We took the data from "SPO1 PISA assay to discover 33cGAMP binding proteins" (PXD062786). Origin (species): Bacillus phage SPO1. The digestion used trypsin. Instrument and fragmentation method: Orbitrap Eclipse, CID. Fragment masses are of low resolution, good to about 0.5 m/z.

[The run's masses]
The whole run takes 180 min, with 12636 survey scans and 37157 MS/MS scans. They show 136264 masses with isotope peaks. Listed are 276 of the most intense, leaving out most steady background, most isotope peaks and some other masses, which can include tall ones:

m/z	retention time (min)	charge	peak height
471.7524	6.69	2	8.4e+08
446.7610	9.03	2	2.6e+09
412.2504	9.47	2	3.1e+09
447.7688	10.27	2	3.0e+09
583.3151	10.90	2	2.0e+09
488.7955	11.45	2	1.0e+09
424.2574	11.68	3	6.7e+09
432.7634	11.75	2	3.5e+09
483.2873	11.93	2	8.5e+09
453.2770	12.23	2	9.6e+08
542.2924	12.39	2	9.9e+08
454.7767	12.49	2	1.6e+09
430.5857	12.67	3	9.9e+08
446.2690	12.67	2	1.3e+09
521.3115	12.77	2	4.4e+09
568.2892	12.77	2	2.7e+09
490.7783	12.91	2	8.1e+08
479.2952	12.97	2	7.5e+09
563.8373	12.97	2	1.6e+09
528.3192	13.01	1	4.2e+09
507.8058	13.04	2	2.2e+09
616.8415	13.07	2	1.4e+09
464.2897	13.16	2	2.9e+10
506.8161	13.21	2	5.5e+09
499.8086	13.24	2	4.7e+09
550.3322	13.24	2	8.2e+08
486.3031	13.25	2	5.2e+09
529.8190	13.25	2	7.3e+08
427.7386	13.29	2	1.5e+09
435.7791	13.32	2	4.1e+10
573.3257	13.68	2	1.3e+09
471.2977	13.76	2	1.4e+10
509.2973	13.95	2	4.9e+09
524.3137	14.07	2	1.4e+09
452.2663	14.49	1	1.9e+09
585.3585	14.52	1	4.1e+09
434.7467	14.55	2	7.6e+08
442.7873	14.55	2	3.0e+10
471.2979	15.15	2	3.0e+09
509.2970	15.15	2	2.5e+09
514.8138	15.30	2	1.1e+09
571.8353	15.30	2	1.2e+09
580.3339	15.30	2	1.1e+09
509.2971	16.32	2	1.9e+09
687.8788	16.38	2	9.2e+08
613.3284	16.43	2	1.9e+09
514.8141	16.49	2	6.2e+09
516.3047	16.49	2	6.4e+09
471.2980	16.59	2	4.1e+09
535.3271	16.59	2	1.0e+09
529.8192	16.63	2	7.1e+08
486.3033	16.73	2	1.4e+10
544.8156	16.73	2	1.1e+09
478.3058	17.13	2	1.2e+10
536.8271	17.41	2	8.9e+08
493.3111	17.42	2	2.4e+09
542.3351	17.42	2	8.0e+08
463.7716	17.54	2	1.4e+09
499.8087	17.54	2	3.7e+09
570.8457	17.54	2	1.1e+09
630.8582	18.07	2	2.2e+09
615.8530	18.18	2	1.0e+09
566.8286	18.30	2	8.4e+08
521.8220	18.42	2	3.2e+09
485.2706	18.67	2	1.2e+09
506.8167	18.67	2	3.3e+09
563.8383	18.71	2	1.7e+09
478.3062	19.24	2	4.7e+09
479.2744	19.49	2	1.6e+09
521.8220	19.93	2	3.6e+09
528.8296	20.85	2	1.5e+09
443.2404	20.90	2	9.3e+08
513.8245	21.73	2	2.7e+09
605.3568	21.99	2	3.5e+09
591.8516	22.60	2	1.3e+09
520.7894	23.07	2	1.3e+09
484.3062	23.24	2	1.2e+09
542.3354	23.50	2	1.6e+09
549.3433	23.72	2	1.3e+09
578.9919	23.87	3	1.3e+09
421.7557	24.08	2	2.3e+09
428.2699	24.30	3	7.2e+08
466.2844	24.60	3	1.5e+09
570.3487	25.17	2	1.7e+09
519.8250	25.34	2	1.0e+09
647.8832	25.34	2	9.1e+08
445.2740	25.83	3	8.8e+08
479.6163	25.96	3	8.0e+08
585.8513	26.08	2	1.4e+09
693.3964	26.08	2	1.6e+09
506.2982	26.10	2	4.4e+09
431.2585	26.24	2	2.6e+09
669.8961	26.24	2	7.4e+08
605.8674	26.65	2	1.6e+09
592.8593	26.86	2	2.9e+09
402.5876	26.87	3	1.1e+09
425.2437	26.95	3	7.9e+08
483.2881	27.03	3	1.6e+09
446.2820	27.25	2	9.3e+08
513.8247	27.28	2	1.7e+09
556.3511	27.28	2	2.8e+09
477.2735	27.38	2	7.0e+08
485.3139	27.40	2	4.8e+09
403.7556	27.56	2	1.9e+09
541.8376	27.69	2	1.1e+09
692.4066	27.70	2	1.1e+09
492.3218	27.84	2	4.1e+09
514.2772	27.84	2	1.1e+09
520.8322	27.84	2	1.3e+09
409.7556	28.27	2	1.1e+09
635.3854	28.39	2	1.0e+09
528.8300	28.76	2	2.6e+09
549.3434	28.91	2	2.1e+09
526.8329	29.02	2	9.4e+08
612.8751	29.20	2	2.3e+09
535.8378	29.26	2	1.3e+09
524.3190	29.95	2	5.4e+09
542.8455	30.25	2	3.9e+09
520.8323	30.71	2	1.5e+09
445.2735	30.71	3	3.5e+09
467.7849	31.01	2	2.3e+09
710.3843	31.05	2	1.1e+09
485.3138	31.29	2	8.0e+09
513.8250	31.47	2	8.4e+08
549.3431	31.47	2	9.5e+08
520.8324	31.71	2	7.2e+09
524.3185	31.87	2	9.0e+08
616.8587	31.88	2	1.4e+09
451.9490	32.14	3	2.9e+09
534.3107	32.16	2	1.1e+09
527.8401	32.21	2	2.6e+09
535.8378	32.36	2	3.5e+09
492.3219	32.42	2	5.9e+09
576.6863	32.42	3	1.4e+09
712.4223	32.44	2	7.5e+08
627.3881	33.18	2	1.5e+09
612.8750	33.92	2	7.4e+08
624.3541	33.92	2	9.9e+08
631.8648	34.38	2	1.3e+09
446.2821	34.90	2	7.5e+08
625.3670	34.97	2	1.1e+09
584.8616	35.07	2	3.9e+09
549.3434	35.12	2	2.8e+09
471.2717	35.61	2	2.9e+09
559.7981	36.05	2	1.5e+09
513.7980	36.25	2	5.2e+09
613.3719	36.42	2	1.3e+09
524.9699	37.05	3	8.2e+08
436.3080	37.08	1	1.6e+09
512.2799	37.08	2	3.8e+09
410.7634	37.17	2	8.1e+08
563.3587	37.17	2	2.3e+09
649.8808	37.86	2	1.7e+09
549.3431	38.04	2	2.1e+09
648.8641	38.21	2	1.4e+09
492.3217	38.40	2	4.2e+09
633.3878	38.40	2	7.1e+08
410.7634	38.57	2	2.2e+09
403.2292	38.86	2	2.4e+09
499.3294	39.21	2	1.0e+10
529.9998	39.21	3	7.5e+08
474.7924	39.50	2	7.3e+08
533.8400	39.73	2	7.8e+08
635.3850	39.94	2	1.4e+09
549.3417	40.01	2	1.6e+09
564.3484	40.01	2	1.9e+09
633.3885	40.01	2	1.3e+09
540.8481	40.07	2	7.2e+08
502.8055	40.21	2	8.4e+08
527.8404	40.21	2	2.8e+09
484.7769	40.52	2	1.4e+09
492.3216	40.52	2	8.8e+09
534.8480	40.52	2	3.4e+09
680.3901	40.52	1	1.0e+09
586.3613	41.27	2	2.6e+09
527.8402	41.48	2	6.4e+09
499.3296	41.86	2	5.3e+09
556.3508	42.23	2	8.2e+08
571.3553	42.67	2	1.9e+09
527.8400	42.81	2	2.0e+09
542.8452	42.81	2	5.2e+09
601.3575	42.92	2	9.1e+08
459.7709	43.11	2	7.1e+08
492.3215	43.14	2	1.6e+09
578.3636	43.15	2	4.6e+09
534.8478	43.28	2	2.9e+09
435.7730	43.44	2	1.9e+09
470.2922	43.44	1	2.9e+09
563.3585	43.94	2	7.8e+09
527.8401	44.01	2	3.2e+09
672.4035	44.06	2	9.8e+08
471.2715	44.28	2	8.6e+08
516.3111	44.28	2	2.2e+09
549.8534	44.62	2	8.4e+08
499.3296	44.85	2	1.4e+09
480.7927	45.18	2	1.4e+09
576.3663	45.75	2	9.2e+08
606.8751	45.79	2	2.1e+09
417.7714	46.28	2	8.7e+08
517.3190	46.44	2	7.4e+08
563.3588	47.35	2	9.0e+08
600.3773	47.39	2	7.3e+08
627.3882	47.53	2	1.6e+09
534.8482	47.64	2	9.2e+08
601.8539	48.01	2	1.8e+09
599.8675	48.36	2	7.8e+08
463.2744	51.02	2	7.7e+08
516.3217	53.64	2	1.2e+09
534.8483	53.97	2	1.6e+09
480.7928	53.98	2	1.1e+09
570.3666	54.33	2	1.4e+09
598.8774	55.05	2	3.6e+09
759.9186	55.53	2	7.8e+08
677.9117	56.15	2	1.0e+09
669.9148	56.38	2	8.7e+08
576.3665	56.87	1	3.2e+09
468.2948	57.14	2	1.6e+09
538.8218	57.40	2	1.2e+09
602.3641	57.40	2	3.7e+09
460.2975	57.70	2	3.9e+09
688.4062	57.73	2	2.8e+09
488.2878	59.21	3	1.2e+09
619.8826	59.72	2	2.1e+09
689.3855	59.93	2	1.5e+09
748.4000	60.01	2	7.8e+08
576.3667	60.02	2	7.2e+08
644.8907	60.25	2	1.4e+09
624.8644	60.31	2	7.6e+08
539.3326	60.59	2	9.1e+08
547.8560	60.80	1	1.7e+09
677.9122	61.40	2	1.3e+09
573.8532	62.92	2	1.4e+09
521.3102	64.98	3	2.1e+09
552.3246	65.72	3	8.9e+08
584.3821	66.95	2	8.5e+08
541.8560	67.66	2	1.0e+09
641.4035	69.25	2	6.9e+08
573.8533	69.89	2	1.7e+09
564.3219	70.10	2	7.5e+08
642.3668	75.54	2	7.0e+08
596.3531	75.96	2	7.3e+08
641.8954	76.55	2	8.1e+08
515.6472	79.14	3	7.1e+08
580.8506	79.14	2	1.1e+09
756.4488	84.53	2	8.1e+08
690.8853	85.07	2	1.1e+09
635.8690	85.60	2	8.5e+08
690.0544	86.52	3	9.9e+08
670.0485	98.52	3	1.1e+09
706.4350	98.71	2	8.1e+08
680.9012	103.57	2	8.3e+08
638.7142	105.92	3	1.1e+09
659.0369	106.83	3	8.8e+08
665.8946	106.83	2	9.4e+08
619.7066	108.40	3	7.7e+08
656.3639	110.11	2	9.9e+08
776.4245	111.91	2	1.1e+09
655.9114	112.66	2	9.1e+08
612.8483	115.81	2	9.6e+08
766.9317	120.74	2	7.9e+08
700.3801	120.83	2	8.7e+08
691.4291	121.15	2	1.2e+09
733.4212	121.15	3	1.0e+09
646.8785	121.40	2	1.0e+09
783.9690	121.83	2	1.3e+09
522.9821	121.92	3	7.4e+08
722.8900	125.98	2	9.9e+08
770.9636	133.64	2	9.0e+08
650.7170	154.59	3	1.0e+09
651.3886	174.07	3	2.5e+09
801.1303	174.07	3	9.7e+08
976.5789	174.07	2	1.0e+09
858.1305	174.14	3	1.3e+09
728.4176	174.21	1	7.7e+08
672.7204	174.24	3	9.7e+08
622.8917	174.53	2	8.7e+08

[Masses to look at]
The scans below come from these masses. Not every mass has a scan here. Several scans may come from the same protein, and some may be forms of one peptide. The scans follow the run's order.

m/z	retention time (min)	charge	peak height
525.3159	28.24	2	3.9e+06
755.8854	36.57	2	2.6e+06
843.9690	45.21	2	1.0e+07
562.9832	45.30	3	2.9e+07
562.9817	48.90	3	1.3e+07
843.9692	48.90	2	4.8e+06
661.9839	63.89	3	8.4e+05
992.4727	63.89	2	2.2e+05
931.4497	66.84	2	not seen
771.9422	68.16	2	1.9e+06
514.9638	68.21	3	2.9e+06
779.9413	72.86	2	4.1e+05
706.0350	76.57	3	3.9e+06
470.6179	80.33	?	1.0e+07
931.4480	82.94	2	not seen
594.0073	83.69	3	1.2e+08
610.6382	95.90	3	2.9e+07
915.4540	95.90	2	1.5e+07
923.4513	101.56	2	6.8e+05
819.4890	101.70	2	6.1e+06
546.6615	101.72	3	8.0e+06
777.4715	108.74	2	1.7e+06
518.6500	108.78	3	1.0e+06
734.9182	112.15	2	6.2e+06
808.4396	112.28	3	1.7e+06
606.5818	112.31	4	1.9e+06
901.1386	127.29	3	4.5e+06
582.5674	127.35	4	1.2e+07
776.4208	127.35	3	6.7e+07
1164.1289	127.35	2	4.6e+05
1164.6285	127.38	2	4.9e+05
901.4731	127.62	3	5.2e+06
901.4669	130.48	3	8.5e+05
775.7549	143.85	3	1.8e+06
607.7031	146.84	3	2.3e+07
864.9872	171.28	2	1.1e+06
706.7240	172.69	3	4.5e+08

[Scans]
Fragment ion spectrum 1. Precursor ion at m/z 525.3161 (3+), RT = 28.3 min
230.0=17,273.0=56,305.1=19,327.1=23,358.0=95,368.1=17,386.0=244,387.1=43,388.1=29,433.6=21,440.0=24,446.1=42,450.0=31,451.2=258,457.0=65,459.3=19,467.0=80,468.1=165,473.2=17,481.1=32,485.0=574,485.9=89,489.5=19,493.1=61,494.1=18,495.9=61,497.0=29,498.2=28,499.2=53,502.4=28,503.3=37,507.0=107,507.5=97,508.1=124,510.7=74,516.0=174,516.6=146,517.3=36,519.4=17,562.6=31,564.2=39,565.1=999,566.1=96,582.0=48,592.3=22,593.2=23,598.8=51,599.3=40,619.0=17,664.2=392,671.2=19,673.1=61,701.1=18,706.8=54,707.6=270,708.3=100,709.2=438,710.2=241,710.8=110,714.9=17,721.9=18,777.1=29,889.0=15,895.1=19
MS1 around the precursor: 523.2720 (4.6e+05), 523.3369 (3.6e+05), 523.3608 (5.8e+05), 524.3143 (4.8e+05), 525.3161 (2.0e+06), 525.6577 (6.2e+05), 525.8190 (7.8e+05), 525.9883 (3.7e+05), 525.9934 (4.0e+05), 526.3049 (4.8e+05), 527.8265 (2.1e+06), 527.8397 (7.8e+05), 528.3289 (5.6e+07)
Proposed sequence: unknown

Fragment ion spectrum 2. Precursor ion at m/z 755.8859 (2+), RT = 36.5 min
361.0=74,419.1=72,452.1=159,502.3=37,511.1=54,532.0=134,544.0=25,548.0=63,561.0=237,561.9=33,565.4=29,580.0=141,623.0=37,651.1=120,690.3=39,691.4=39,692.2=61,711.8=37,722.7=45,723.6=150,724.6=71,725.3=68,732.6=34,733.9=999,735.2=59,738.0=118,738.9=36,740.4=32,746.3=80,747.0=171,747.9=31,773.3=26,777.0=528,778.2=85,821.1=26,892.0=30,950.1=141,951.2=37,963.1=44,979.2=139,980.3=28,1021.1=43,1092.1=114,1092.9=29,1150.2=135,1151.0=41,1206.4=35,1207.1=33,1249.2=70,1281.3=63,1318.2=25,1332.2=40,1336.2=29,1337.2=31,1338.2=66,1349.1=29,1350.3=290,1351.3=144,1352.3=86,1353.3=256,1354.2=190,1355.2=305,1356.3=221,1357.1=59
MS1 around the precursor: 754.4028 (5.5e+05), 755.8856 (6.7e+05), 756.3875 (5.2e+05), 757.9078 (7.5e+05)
Proposed sequence: [+304.2071]-NISDSEAEVSR [99%]
Annotated peaks:
361.0 → y3
419.1 → b1
532.0 → b2
544.0 → y5-NH3
561.0 → y5
561.9 → y5 isotope
733.9 → b4
777.0 → y7
778.2 → y7 isotope
821.1 → b5
892.0 → y8
950.1 → b6
951.2 → b6 isotope
979.2 → y9
980.3 → y9 isotope
1021.1 → b7
1092.1 → y10
1150.2 → b8
1249.2 → b9
1336.2 → b10

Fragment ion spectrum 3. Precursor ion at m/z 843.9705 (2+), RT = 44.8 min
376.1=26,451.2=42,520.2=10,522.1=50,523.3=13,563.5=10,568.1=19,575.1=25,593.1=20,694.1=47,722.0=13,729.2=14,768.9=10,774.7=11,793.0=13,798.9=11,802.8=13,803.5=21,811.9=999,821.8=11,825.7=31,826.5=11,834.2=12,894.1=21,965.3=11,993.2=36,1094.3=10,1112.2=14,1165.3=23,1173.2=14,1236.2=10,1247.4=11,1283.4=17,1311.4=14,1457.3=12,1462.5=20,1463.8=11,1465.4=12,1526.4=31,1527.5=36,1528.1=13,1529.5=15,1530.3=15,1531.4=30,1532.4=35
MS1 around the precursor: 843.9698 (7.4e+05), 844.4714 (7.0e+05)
Proposed sequence: [+304.2071]-AAQM[+15.9949]AAETAAK[+304.2071] [99%]
Annotated peaks:
376.1 → b1
451.2 → y1
522.1 → y2
523.3 → y2 isotope
593.1 → y3
993.2 → b7
1165.3 → b9

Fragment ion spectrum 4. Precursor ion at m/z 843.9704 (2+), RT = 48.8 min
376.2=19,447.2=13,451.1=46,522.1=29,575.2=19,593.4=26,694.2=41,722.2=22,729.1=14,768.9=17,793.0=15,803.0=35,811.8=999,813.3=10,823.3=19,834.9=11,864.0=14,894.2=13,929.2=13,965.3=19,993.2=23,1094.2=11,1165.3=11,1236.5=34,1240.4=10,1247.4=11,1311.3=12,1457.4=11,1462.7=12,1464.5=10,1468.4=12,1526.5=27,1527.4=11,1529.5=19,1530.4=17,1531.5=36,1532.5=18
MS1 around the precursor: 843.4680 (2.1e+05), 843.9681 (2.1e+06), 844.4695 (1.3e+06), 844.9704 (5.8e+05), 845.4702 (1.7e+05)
Same precursor as scan 3, but 4 min later. Shared peaks include that scan's b7, y1, y2 and y3.
Proposed sequence: [+304.2071]-AAQM[+15.9949]AAETAAK[+304.2071] [99%]
Annotated peaks:
451.1 → y1
522.1 → y2
593.4 → y3
722.2 → b4
993.2 → b7
1236.5 → b10

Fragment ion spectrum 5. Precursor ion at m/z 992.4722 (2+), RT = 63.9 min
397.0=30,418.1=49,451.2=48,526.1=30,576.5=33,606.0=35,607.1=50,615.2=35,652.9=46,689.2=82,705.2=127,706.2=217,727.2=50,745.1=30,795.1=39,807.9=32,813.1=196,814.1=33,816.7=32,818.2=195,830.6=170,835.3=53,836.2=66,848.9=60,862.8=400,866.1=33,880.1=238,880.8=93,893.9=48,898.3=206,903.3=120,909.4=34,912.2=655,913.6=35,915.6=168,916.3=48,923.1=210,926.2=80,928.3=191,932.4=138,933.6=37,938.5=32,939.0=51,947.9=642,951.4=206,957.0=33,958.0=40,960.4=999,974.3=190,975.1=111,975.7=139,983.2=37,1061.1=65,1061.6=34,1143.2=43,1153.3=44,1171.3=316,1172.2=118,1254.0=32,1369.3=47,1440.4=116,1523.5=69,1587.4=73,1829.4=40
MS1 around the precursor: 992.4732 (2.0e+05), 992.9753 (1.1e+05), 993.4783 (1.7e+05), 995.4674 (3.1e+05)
Proposed sequence: [+304.2071]-SQSSNDTFPTAM[+15.9949]HVAA [99%]
Annotated peaks:
397.0 → y4
526.1 → y5-H2O
607.1 → b3
615.2 → y6
689.2 → y13++
795.1 → y8-H2O
813.1 → y8
814.1 → y8 isotope
862.8 → b13++
903.3 → b14-H2O++
912.2 → b14++
923.1 → b6
947.9 → b15++
960.4 → y9
983.2 → parent-H2O++
1061.1 → y10
1143.2 → a8
1153.3 → b8-H2O
1171.3 → b8
1172.2 → b8 isotope
1369.3 → b10
1440.4 → b11
1587.4 → b12

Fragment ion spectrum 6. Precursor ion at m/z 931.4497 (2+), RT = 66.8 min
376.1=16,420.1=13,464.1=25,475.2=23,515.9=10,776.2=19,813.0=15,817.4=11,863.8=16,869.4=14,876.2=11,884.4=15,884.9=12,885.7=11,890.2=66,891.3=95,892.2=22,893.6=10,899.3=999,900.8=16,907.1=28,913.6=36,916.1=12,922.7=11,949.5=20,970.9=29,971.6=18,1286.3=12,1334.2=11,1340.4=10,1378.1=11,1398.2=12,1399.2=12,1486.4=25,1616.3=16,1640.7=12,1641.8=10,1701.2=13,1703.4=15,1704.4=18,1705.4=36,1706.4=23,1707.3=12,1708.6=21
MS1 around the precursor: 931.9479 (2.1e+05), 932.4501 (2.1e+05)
Proposed sequence: [+304.2071]-AVTSIDGM[+15.9949]TSDW[+31.9898]AR [40%]
Annotated peaks:
464.1 → y3
475.2 → b2
891.3 → b6
892.2 → b6 isotope
1486.4 → y13

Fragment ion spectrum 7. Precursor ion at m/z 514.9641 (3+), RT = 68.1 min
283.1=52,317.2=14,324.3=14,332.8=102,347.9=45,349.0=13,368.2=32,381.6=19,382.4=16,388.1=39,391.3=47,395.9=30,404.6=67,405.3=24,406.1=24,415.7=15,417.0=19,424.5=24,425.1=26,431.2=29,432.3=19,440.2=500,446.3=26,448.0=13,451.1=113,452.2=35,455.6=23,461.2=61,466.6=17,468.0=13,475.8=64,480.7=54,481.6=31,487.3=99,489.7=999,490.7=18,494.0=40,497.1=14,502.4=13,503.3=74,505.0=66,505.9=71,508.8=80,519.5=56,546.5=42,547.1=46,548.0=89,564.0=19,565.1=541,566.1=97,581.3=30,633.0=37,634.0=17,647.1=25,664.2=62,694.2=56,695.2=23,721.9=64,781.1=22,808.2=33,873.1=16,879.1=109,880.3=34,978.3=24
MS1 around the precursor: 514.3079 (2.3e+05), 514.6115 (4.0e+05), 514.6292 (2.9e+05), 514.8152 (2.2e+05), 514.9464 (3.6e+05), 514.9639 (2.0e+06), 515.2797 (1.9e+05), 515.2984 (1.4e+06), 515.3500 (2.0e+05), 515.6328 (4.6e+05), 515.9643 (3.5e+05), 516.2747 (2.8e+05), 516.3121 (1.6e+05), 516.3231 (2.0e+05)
Proposed sequence: [+304.2071]-M[+15.9949]LDQAVNK[+304.2071] [99%]
Annotated peaks:
332.8 → y3++
404.6 → b4++
440.2 → b5++
451.1 → y1
452.2 → y1 isotope
489.7 → y6++ or b6++
508.8 → parent-H2O+++
548.0 → y2-NH3 or b2-NH3
565.1 → b2 or y2
647.1 → y3-NH3
664.2 → y3
808.2 → b4
879.1 → b5
880.3 → b5 isotope

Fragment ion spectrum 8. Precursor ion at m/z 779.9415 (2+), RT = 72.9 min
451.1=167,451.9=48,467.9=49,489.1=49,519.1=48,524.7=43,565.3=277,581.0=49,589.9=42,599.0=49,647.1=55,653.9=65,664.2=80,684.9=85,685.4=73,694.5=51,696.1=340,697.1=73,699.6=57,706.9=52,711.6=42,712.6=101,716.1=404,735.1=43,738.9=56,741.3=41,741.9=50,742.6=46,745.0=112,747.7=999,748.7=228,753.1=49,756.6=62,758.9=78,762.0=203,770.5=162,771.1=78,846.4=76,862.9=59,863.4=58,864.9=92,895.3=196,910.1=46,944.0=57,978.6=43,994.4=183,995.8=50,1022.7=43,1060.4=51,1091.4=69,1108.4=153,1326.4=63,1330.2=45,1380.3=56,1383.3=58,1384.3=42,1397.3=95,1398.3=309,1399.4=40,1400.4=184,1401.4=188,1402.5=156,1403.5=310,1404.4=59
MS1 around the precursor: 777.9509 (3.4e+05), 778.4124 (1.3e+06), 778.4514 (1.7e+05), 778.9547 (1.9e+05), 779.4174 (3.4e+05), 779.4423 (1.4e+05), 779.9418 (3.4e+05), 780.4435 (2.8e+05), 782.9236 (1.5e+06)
Compared with scan 7, the neutral mass is about 16.00 Da heavier. The peaks in common include that scan's y1 and y3. Moved by the same mass: scan 7's b5 to 895.3.
Proposed sequence: [+304.2071]-M[+31.9898]LDQAVNK[+304.2071] [90%]
Annotated peaks:
451.1 → y1
451.9 → y1 isotope
565.3 → y2
581.0 → b2
647.1 → y3-NH3
664.2 → y3
696.1 → b3
697.1 → b3 isotope
846.4 → y5-NH3
863.4 → y5
895.3 → b5
994.4 → b6
1108.4 → b7

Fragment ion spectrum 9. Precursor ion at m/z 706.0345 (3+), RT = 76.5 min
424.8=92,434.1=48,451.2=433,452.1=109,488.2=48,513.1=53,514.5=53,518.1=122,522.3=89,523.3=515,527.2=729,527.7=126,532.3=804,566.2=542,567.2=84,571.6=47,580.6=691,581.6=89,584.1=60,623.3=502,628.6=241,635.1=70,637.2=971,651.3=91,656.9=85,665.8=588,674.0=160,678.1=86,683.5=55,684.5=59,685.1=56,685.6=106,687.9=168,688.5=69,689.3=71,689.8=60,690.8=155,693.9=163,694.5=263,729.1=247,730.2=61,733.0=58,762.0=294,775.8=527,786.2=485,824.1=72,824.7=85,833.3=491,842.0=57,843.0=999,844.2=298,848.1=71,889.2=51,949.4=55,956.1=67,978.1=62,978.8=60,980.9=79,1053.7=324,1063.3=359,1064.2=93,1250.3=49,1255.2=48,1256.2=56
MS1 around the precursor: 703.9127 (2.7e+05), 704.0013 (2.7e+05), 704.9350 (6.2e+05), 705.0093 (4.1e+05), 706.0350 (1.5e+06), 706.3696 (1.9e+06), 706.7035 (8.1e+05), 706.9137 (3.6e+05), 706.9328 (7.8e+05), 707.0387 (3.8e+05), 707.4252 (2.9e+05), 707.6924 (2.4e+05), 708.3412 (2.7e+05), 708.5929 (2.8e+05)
Proposed sequence: [+304.2071]-AHGYDTNPIGGYDK[+304.2071] [99%]
Annotated peaks:
424.8 → b5++
434.1 → y1-NH3
451.2 → y1
452.1 → y1 isotope
513.1 → b2
518.1 → y7-H2O++
523.3 → b7-H2O++
527.2 → y7++
532.3 → b7++
566.2 → y2
567.2 → y2 isotope
580.6 → b8++
584.1 → y8++
637.2 → b9++
656.9 → b10-H2O++
665.8 → b10++
685.6 → b11-NH3++ or b11-H2O++
694.5 → b11++
729.1 → y3
730.2 → y3 isotope
733.0 → b4
775.8 → b12++
786.2 → y4
824.7 → b13-NH3++ or b13-H2O++
833.3 → b13++
843.0 → y5
844.2 → y5 isotope
848.1 → b5
949.4 → b6
1063.3 → b7
1064.2 → b7 isotope

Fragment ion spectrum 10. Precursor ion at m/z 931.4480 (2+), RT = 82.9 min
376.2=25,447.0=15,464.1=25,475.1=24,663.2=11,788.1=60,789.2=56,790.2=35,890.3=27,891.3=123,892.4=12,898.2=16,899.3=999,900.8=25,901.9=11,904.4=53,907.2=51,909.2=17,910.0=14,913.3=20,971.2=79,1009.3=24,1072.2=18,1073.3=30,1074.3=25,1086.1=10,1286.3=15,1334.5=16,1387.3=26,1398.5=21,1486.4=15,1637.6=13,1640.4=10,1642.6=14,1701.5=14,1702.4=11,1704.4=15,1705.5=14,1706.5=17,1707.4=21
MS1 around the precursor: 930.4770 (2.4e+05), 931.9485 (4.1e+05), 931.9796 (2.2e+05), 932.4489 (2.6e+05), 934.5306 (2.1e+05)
Proposed sequence: [+304.2071]-AVTSIDGM[+15.9949]TSDW[+31.9898]AR [40%]
Annotated peaks:
376.2 → b1
464.1 → y3
475.1 → b2
891.3 → b6
892.4 → b6 isotope
971.2 → y8
1387.3 → y12
1398.5 → b11

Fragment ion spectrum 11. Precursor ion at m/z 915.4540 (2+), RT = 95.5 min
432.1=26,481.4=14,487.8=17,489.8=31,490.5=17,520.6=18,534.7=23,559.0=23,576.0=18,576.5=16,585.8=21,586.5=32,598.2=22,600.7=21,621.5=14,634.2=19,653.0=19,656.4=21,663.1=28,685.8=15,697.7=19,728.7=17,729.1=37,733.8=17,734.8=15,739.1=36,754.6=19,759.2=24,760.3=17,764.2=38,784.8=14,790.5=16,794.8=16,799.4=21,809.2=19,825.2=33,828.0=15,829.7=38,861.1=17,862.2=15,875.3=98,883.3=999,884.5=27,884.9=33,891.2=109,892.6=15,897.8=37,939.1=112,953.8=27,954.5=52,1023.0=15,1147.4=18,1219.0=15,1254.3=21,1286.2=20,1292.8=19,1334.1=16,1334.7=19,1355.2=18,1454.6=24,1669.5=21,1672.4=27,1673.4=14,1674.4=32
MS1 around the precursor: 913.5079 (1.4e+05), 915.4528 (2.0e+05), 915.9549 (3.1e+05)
Proposed sequence: [+304.2071]-AVTSIDGM[+15.9949]TSDWAR [90%]
Annotated peaks:
432.1 → y3
663.1 → b4
759.2 → b5-NH3
891.2 → b6
939.1 → y8
1254.3 → y11
1454.6 → y13

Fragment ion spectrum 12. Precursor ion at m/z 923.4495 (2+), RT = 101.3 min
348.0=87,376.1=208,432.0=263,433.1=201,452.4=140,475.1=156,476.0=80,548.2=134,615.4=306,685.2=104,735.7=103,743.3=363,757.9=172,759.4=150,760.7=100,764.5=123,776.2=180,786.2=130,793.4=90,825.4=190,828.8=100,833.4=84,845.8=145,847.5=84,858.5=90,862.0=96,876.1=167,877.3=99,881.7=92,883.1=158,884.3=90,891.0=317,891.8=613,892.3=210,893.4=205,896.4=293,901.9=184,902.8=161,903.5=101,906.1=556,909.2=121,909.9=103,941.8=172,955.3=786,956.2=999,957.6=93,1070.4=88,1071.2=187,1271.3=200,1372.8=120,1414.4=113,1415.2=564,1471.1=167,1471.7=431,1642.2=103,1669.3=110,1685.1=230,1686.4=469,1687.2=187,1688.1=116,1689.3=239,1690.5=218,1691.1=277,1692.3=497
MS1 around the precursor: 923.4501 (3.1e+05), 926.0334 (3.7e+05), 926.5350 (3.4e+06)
Proposed sequence: [+304.2071]-AVTSIDGM[+31.9898]TSDWAR [35%]
Annotated peaks:
348.0 → a1
376.1 → b1
432.0 → y3
475.1 → b2
548.2 → a3
735.7 → y13++
776.2 → b5
955.3 → y8
1070.4 → y9
1414.4 → b11

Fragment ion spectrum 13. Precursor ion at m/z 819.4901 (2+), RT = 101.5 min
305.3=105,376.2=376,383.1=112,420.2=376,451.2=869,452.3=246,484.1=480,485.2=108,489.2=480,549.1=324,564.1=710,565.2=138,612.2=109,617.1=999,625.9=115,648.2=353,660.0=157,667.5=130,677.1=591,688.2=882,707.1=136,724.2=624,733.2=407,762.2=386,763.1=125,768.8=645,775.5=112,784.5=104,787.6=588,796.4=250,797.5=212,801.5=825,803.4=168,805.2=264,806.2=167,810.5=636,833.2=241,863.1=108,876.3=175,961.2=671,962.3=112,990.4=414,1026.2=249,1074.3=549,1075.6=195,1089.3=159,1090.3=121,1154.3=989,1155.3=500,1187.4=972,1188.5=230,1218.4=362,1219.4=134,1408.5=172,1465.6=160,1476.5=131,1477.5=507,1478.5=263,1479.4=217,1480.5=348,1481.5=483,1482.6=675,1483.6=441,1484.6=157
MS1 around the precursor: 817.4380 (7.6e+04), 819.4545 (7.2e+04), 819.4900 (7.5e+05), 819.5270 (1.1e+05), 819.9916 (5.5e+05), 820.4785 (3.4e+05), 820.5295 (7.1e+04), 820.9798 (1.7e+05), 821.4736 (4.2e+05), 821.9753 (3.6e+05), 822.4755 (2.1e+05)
Proposed sequence: [+304.2071]-DEVNAQILK[+304.2071] [99%]
Annotated peaks:
451.2 → y1
452.3 → y1 isotope
549.1 → b2
564.1 → y2
565.2 → y2 isotope
648.2 → b3
677.1 → y3
762.2 → b4
763.1 → b4 isotope
805.2 → y4
806.2 → y4 isotope
810.5 → parent-H2O++
833.2 → b5
876.3 → y5
961.2 → b6
962.3 → b6 isotope
990.4 → y6
1074.3 → b7
1187.4 → b8
1188.5 → b8 isotope
1218.4 → y8
1219.4 → y8 isotope

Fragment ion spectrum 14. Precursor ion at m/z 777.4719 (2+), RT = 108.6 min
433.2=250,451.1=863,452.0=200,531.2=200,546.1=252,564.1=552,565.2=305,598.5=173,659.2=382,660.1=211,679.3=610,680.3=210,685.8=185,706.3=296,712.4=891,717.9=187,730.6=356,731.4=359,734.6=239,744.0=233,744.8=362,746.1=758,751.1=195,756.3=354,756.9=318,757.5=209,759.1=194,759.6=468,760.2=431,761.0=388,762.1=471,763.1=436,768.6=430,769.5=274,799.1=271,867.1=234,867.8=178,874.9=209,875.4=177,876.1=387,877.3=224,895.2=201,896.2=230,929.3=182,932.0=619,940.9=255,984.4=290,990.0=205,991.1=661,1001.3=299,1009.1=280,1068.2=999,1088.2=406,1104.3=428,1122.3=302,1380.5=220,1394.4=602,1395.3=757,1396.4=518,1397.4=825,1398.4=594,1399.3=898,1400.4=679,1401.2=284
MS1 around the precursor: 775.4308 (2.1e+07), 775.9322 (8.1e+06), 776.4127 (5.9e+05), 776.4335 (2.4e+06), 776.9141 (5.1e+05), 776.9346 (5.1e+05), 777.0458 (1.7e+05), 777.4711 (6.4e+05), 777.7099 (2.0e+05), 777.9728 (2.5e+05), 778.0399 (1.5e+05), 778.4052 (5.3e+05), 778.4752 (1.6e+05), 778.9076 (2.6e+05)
Proposed sequence: [+304.2071]-QIITDDIK[+304.2071] [99%]
Annotated peaks:
433.2 → b1
451.1 → y1
452.0 → y1 isotope
546.1 → b2
564.1 → y2
659.2 → b3
660.1 → b3 isotope
679.3 → y3
680.3 → y3 isotope
760.2 → b4
768.6 → parent-H2O++
875.4 → b5
895.2 → y5

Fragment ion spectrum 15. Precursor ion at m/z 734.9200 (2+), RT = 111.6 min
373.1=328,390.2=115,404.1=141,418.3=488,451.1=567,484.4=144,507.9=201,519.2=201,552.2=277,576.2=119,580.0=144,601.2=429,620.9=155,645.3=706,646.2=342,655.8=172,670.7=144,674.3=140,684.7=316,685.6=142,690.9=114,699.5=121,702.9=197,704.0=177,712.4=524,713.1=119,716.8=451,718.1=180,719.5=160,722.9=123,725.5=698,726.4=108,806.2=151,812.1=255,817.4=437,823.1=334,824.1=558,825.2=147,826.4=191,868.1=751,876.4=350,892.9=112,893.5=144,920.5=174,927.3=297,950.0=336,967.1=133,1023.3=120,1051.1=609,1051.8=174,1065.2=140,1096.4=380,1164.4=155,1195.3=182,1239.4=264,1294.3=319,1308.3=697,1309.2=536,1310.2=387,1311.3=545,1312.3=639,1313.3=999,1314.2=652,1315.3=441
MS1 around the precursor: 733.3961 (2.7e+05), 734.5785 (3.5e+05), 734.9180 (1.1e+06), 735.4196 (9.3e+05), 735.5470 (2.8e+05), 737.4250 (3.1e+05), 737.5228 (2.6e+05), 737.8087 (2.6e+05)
Proposed sequence: [+304.2071]-LTGYEVEVVR [99%]
Annotated peaks:
373.1 → y3
390.2 → a1
418.3 → b1
519.2 → b2
576.2 → b3
601.2 → y5
713.1 → y6-NH3
725.5 → parent-H2O++
893.5 → y7
950.0 → y8
1051.1 → y9
1096.4 → b7
1195.3 → b8

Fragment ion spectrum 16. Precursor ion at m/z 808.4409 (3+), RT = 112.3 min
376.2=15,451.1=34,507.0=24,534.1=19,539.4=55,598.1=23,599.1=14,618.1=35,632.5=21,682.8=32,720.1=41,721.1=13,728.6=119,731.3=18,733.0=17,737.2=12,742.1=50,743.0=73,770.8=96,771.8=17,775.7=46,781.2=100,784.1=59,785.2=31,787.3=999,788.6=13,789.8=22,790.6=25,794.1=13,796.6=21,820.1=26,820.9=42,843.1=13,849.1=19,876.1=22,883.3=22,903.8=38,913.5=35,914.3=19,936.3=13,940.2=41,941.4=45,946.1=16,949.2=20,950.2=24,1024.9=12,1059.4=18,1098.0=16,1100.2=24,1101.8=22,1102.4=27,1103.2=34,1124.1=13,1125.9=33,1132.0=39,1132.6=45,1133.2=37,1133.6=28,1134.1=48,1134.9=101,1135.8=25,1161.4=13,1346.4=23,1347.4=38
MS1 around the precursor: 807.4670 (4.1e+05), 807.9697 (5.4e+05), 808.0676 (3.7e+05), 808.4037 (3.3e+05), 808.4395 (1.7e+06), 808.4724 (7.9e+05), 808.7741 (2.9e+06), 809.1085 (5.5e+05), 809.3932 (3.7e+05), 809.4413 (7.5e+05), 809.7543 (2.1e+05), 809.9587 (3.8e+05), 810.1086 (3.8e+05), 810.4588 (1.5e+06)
Proposed sequence: [+304.2071]-AIELGGTITGEHGVGEM[+15.9949]K[+304.2071] [99%]
Annotated peaks:
451.1 → y1
598.1 → y2
618.1 → b3
682.8 → y10++
742.1 → b12++
770.8 → b13++
781.2 → y12-NH3++ or y12-H2O++
784.1 → y4
785.2 → y4 isotope
789.8 → y12++
883.3 → y5
913.5 → b16++
940.2 → y6

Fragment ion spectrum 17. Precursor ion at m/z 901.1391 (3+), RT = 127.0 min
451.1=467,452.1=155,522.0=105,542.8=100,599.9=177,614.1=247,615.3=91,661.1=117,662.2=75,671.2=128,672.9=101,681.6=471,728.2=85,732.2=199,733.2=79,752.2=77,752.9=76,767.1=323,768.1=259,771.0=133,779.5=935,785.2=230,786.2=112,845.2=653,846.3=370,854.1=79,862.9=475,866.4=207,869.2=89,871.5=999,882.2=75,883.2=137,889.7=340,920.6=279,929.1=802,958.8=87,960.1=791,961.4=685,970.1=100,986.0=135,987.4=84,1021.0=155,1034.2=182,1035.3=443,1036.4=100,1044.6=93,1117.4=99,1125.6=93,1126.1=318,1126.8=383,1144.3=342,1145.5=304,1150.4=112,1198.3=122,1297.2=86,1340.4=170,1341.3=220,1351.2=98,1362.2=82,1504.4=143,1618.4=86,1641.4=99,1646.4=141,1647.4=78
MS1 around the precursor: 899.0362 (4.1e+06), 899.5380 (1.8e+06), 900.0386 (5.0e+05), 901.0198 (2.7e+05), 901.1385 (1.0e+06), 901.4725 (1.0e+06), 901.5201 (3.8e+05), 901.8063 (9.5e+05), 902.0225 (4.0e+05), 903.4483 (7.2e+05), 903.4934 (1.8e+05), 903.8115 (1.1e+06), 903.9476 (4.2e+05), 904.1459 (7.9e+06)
Proposed sequence: [+304.2071]-GGELALDPSPVYNNANGNYK[+304.2071] [99%]
Annotated peaks:
451.1 → y1
452.1 → y1 isotope
542.8 → y7++
614.1 → y2
615.3 → y2 isotope
661.1 → b4
671.2 → b11++
728.2 → y3
732.2 → b5
733.2 → b5 isotope
752.2 → b12++
767.1 → y4-H2O
779.5 → y11++
785.2 → y4
786.2 → y4 isotope
845.2 → b6
846.3 → b6 isotope
866.4 → b14++
871.5 → y13++
882.2 → y5-NH3
929.1 → y14++
958.8 → b16++
987.4 → b17++
1021.0 → y16++
1035.3 → b18-H2O++
1044.6 → b18++
1126.1 → b19++
1144.3 → b9
1198.3 → y8

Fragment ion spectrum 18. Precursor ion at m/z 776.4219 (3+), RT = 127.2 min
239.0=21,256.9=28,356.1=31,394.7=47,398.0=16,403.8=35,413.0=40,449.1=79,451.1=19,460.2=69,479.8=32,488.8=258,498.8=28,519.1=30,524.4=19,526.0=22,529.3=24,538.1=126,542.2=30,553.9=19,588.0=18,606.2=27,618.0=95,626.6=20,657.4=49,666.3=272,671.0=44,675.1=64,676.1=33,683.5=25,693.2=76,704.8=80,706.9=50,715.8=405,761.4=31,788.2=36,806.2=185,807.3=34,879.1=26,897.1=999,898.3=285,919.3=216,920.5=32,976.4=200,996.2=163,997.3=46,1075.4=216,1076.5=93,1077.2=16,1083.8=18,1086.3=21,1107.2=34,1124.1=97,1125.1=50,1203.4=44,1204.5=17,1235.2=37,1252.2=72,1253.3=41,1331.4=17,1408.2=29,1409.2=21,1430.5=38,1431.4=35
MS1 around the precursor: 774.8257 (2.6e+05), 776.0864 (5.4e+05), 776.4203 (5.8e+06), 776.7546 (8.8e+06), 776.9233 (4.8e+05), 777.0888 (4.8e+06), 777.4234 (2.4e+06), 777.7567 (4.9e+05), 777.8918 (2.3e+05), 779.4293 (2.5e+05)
Proposed sequence: [+304.2071]-TLSSIIGVQQVPEEETHR [99%]
Annotated peaks:
413.0 → y3
449.1 → y7++
488.8 → b7++
519.1 → b2
538.1 → b8++
606.2 → b3
618.0 → y10-NH3++ or y10-H2O++
666.3 → b10++
671.0 → y5
675.1 → b4-H2O
693.2 → b4
704.8 → y12++
715.8 → b11++
761.4 → y13++
788.2 → b5-H2O
806.2 → b5
807.3 → b5 isotope
879.1 → y7-H2O
897.1 → y7
898.3 → y7 isotope
919.3 → b6
920.5 → b6 isotope
976.4 → b7
996.2 → y8
997.3 → y8 isotope
1075.4 → b8
1076.5 → b8 isotope
1124.1 → y9
1125.1 → y9 isotope
1203.4 → b9
1204.5 → b9 isotope
1430.5 → b11
1431.4 → b11 isotope

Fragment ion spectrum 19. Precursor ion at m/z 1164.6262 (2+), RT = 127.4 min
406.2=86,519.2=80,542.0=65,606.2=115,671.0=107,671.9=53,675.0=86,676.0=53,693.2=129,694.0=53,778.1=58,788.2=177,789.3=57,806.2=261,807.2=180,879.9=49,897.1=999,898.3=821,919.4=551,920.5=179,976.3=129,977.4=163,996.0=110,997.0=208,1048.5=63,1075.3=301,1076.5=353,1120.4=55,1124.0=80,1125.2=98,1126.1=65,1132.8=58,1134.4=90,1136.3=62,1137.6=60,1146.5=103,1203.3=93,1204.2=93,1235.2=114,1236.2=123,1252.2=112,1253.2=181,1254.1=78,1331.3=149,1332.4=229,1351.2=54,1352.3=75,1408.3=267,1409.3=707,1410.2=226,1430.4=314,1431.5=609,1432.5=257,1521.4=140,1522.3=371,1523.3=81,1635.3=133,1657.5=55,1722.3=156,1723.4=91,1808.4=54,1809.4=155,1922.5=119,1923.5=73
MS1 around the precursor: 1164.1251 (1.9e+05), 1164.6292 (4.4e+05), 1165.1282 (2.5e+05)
Proposed sequence: [+304.2071]-TLSSIIGVQQVPEEETHR as its M+1 isotope [95%]
Annotated peaks:
406.2 → b1
519.2 → b2
542.0 → y4
606.2 → b3
671.0 → y5
671.9 → y5 isotope
675.0 → b4-H2O
693.2 → b4
694.0 → b4 isotope
778.1 → a5
788.2 → b5-H2O
789.3 → b5-H2O isotope
806.2 → b5
879.9 → y7-NH3
897.1 → y7
919.4 → b6
920.5 → b6 isotope
976.3 → b7
996.0 → y8
1075.3 → b8
1124.0 → y9
1203.3 → b9
1235.2 → y10-NH3
1252.2 → y10
1331.3 → b10
1351.2 → y11
1408.3 → y12
1430.4 → b11
1521.4 → y13

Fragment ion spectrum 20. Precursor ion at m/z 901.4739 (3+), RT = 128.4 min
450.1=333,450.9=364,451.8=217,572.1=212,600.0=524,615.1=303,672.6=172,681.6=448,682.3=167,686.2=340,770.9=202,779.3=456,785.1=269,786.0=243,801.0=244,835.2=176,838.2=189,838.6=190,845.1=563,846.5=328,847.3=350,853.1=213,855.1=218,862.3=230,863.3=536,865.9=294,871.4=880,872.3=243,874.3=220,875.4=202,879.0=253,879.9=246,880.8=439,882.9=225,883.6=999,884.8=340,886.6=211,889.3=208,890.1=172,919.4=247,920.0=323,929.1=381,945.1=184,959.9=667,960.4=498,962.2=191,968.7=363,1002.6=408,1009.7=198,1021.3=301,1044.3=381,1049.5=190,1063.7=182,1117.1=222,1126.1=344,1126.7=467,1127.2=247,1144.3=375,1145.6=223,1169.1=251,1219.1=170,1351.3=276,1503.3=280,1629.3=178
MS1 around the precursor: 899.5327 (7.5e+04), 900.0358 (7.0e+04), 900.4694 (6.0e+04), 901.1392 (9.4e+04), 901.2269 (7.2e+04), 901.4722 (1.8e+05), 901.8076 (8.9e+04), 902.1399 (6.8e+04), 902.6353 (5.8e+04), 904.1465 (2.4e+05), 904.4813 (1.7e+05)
Proposed sequence: [+304.2071]-GGELALDPSPVYNNANGNYK[+304.2071] as its M+1 isotope [70%]
Annotated peaks:
450.1 → y5++
450.9 → y1
779.3 → y11++
785.1 → y4
845.1 → b6
862.3 → y13-H2O++
871.4 → y13++
929.1 → y14++
960.4 → b7
1021.3 → y16++
1044.3 → b18++
1126.1 → b19++
1144.3 → b9
1503.3 → b12

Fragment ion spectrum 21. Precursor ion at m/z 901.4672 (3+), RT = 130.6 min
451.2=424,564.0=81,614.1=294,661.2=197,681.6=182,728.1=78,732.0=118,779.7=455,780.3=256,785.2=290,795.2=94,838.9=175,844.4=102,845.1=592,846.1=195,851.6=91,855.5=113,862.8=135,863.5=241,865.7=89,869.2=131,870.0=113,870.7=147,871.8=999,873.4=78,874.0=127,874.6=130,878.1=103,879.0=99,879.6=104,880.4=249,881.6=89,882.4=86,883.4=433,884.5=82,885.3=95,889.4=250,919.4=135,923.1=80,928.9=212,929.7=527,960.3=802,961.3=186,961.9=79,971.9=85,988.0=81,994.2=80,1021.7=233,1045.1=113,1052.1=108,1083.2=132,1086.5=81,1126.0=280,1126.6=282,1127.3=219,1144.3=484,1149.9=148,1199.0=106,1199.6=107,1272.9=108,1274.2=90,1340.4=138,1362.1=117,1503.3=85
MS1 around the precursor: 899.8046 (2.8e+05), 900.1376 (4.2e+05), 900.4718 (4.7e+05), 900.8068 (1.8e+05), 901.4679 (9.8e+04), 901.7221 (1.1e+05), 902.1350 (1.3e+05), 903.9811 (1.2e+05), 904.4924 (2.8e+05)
Against scan 17, this peptide measures about 0.98 Da heavier. Shared peaks include that scan's b9, b19++, y1, y2, y3, y4, y11++ and y13++.
Proposed sequence: [+304.2071]-GGELALDPSPVYNNAN[+0.9840]GNYK[+304.2071] [70%] or [+304.2071]-GGELALDPSPVYNN[+0.9840]ANGNYK[+304.2071] [15%] or [+304.2071]-GGELALDPSPVYN[+0.9840]NANGNYK[+304.2071] [10%]
Annotated peaks (top candidate):
451.2 → y1
614.1 → y2
661.2 → b4
681.6 → y9++
728.1 → y3
779.7 → y11++
785.2 → y4
845.1 → b6
846.1 → b6 isotope
862.8 → y13-H2O++
871.8 → y13++
929.7 → y14++
960.3 → b7
961.3 → b7 isotope
988.0 → b17++
1126.6 → b19++
1144.3 → b9
1340.4 → b11

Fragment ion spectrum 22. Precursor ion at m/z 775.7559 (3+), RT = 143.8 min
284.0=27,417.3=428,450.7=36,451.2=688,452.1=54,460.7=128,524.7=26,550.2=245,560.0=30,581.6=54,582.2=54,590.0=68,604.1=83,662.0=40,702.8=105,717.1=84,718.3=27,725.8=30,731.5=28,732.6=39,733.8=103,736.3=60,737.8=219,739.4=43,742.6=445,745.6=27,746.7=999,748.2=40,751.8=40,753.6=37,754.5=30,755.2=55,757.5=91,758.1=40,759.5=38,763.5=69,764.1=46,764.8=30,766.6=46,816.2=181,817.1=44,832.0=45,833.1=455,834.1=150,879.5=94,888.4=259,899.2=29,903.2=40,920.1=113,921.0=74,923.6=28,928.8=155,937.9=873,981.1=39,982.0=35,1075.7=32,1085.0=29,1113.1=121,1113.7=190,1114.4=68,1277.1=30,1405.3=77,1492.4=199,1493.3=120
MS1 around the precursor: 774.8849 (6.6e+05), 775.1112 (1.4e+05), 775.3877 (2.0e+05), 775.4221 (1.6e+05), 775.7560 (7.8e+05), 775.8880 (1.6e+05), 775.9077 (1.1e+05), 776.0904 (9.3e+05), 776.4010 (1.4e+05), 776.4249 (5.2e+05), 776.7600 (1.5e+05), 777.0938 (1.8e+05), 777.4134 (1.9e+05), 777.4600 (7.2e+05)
Proposed sequence: [+304.2071]-DAIIVSGDSDQSPWVK[+304.2071] [99%]
Annotated peaks:
417.3 → y4++
451.2 → y1
452.1 → y1 isotope
460.7 → y5++
524.7 → y6++
550.2 → y2
581.6 → b9++
604.1 → b3
717.1 → b4
736.3 → y3
737.8 → b12-H2O++
746.7 → b12++
755.2 → y11++
816.2 → b5
817.1 → b5 isotope
833.1 → y4
834.1 → y4 isotope
879.5 → b14-H2O++
888.4 → b14++
920.1 → y5
921.0 → y5 isotope
928.8 → b15-H2O++
937.9 → b15++
1492.4 → b12
1493.3 → b12 isotope

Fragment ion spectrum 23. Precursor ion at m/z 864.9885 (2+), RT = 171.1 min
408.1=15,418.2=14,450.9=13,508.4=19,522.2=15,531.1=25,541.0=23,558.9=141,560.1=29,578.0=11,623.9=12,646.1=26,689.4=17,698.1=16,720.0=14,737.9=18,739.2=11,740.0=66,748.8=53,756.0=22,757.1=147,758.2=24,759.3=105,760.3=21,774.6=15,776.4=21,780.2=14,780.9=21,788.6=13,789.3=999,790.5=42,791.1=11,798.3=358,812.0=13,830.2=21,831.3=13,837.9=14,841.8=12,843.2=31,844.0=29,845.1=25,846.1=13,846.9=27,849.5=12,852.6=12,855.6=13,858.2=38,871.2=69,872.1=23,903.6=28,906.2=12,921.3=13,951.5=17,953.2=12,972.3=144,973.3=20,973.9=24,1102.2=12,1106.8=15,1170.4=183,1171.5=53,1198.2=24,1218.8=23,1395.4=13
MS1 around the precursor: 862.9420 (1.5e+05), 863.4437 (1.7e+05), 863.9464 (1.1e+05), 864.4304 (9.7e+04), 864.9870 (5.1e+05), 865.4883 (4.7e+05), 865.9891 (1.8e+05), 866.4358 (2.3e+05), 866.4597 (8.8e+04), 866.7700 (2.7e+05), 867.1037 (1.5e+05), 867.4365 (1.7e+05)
Proposed sequence: [+304.2071]-LIDIVNPTPQTVD [99%]
Annotated peaks:
531.1 → b2
541.0 → y5-H2O
558.9 → y5
560.1 → y5 isotope
646.1 → b3
740.0 → y7-NH3
757.1 → y7
758.2 → y7 isotope
759.3 → b4
760.3 → b4 isotope
858.2 → b5
871.2 → y8
872.1 → y8 isotope
972.3 → b6
973.3 → b6 isotope
1170.4 → b8
1171.5 → b8 isotope

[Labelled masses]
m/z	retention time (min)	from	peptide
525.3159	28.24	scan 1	no label
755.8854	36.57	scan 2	[+304.2071]-NISDSEAEVSR
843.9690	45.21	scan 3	[+304.2071]-AAQM[+15.9949]AAETAAK[+304.2071]
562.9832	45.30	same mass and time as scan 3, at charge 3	[+304.2071]-AAQM[+15.9949]AAETAAK[+304.2071]
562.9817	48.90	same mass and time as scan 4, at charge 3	[+304.2071]-AAQM[+15.9949]AAETAAK[+304.2071]
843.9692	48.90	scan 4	[+304.2071]-AAQM[+15.9949]AAETAAK[+304.2071]
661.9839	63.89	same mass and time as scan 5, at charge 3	[+304.2071]-SQSSNDTFPTAM[+15.9949]HVAA
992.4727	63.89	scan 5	[+304.2071]-SQSSNDTFPTAM[+15.9949]HVAA
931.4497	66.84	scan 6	[+304.2071]-AVTSIDGM[+15.9949]TSDW[+31.9898]AR (only a guess)
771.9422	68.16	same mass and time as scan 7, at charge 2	[+304.2071]-M[+15.9949]LDQAVNK[+304.2071]
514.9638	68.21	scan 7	[+304.2071]-M[+15.9949]LDQAVNK[+304.2071]
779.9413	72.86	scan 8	[+304.2071]-M[+31.9898]LDQAVNK[+304.2071]
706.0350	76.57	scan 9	[+304.2071]-AHGYDTNPIGGYDK[+304.2071]
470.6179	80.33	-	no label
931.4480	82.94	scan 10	[+304.2071]-AVTSIDGM[+15.9949]TSDW[+31.9898]AR (only a guess)
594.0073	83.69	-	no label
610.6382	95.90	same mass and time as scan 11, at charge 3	[+304.2071]-AVTSIDGM[+15.9949]TSDWAR
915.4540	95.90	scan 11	[+304.2071]-AVTSIDGM[+15.9949]TSDWAR
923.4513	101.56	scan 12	[+304.2071]-AVTSIDGM[+31.9898]TSDWAR (only a guess)
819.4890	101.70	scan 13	[+304.2071]-DEVNAQILK[+304.2071]
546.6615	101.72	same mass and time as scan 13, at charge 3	[+304.2071]-DEVNAQILK[+304.2071]
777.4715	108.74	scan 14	[+304.2071]-QIITDDIK[+304.2071]
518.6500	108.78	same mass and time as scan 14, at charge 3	[+304.2071]-QIITDDIK[+304.2071]
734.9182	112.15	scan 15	[+304.2071]-LTGYEVEVVR
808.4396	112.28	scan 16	[+304.2071]-AIELGGTITGEHGVGEM[+15.9949]K[+304.2071]
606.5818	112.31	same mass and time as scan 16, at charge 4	[+304.2071]-AIELGGTITGEHGVGEM[+15.9949]K[+304.2071]
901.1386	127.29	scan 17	[+304.2071]-GGELALDPSPVYNNANGNYK[+304.2071]
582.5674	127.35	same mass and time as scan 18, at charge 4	[+304.2071]-TLSSIIGVQQVPEEETHR
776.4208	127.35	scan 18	[+304.2071]-TLSSIIGVQQVPEEETHR
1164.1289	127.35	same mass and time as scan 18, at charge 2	[+304.2071]-TLSSIIGVQQVPEEETHR
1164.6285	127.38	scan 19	[+304.2071]-TLSSIIGVQQVPEEETHR as its M+1 isotope
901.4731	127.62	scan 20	[+304.2071]-GGELALDPSPVYNNANGNYK[+304.2071] as its M+1 isotope (uncertain)
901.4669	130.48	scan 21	[+304.2071]-GGELALDPSPVYNNAN[+0.9840]GNYK[+304.2071] (site uncertain)
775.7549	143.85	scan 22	[+304.2071]-DAIIVSGDSDQSPWVK[+304.2071]
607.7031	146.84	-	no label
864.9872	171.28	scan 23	[+304.2071]-LIDIVNPTPQTVD
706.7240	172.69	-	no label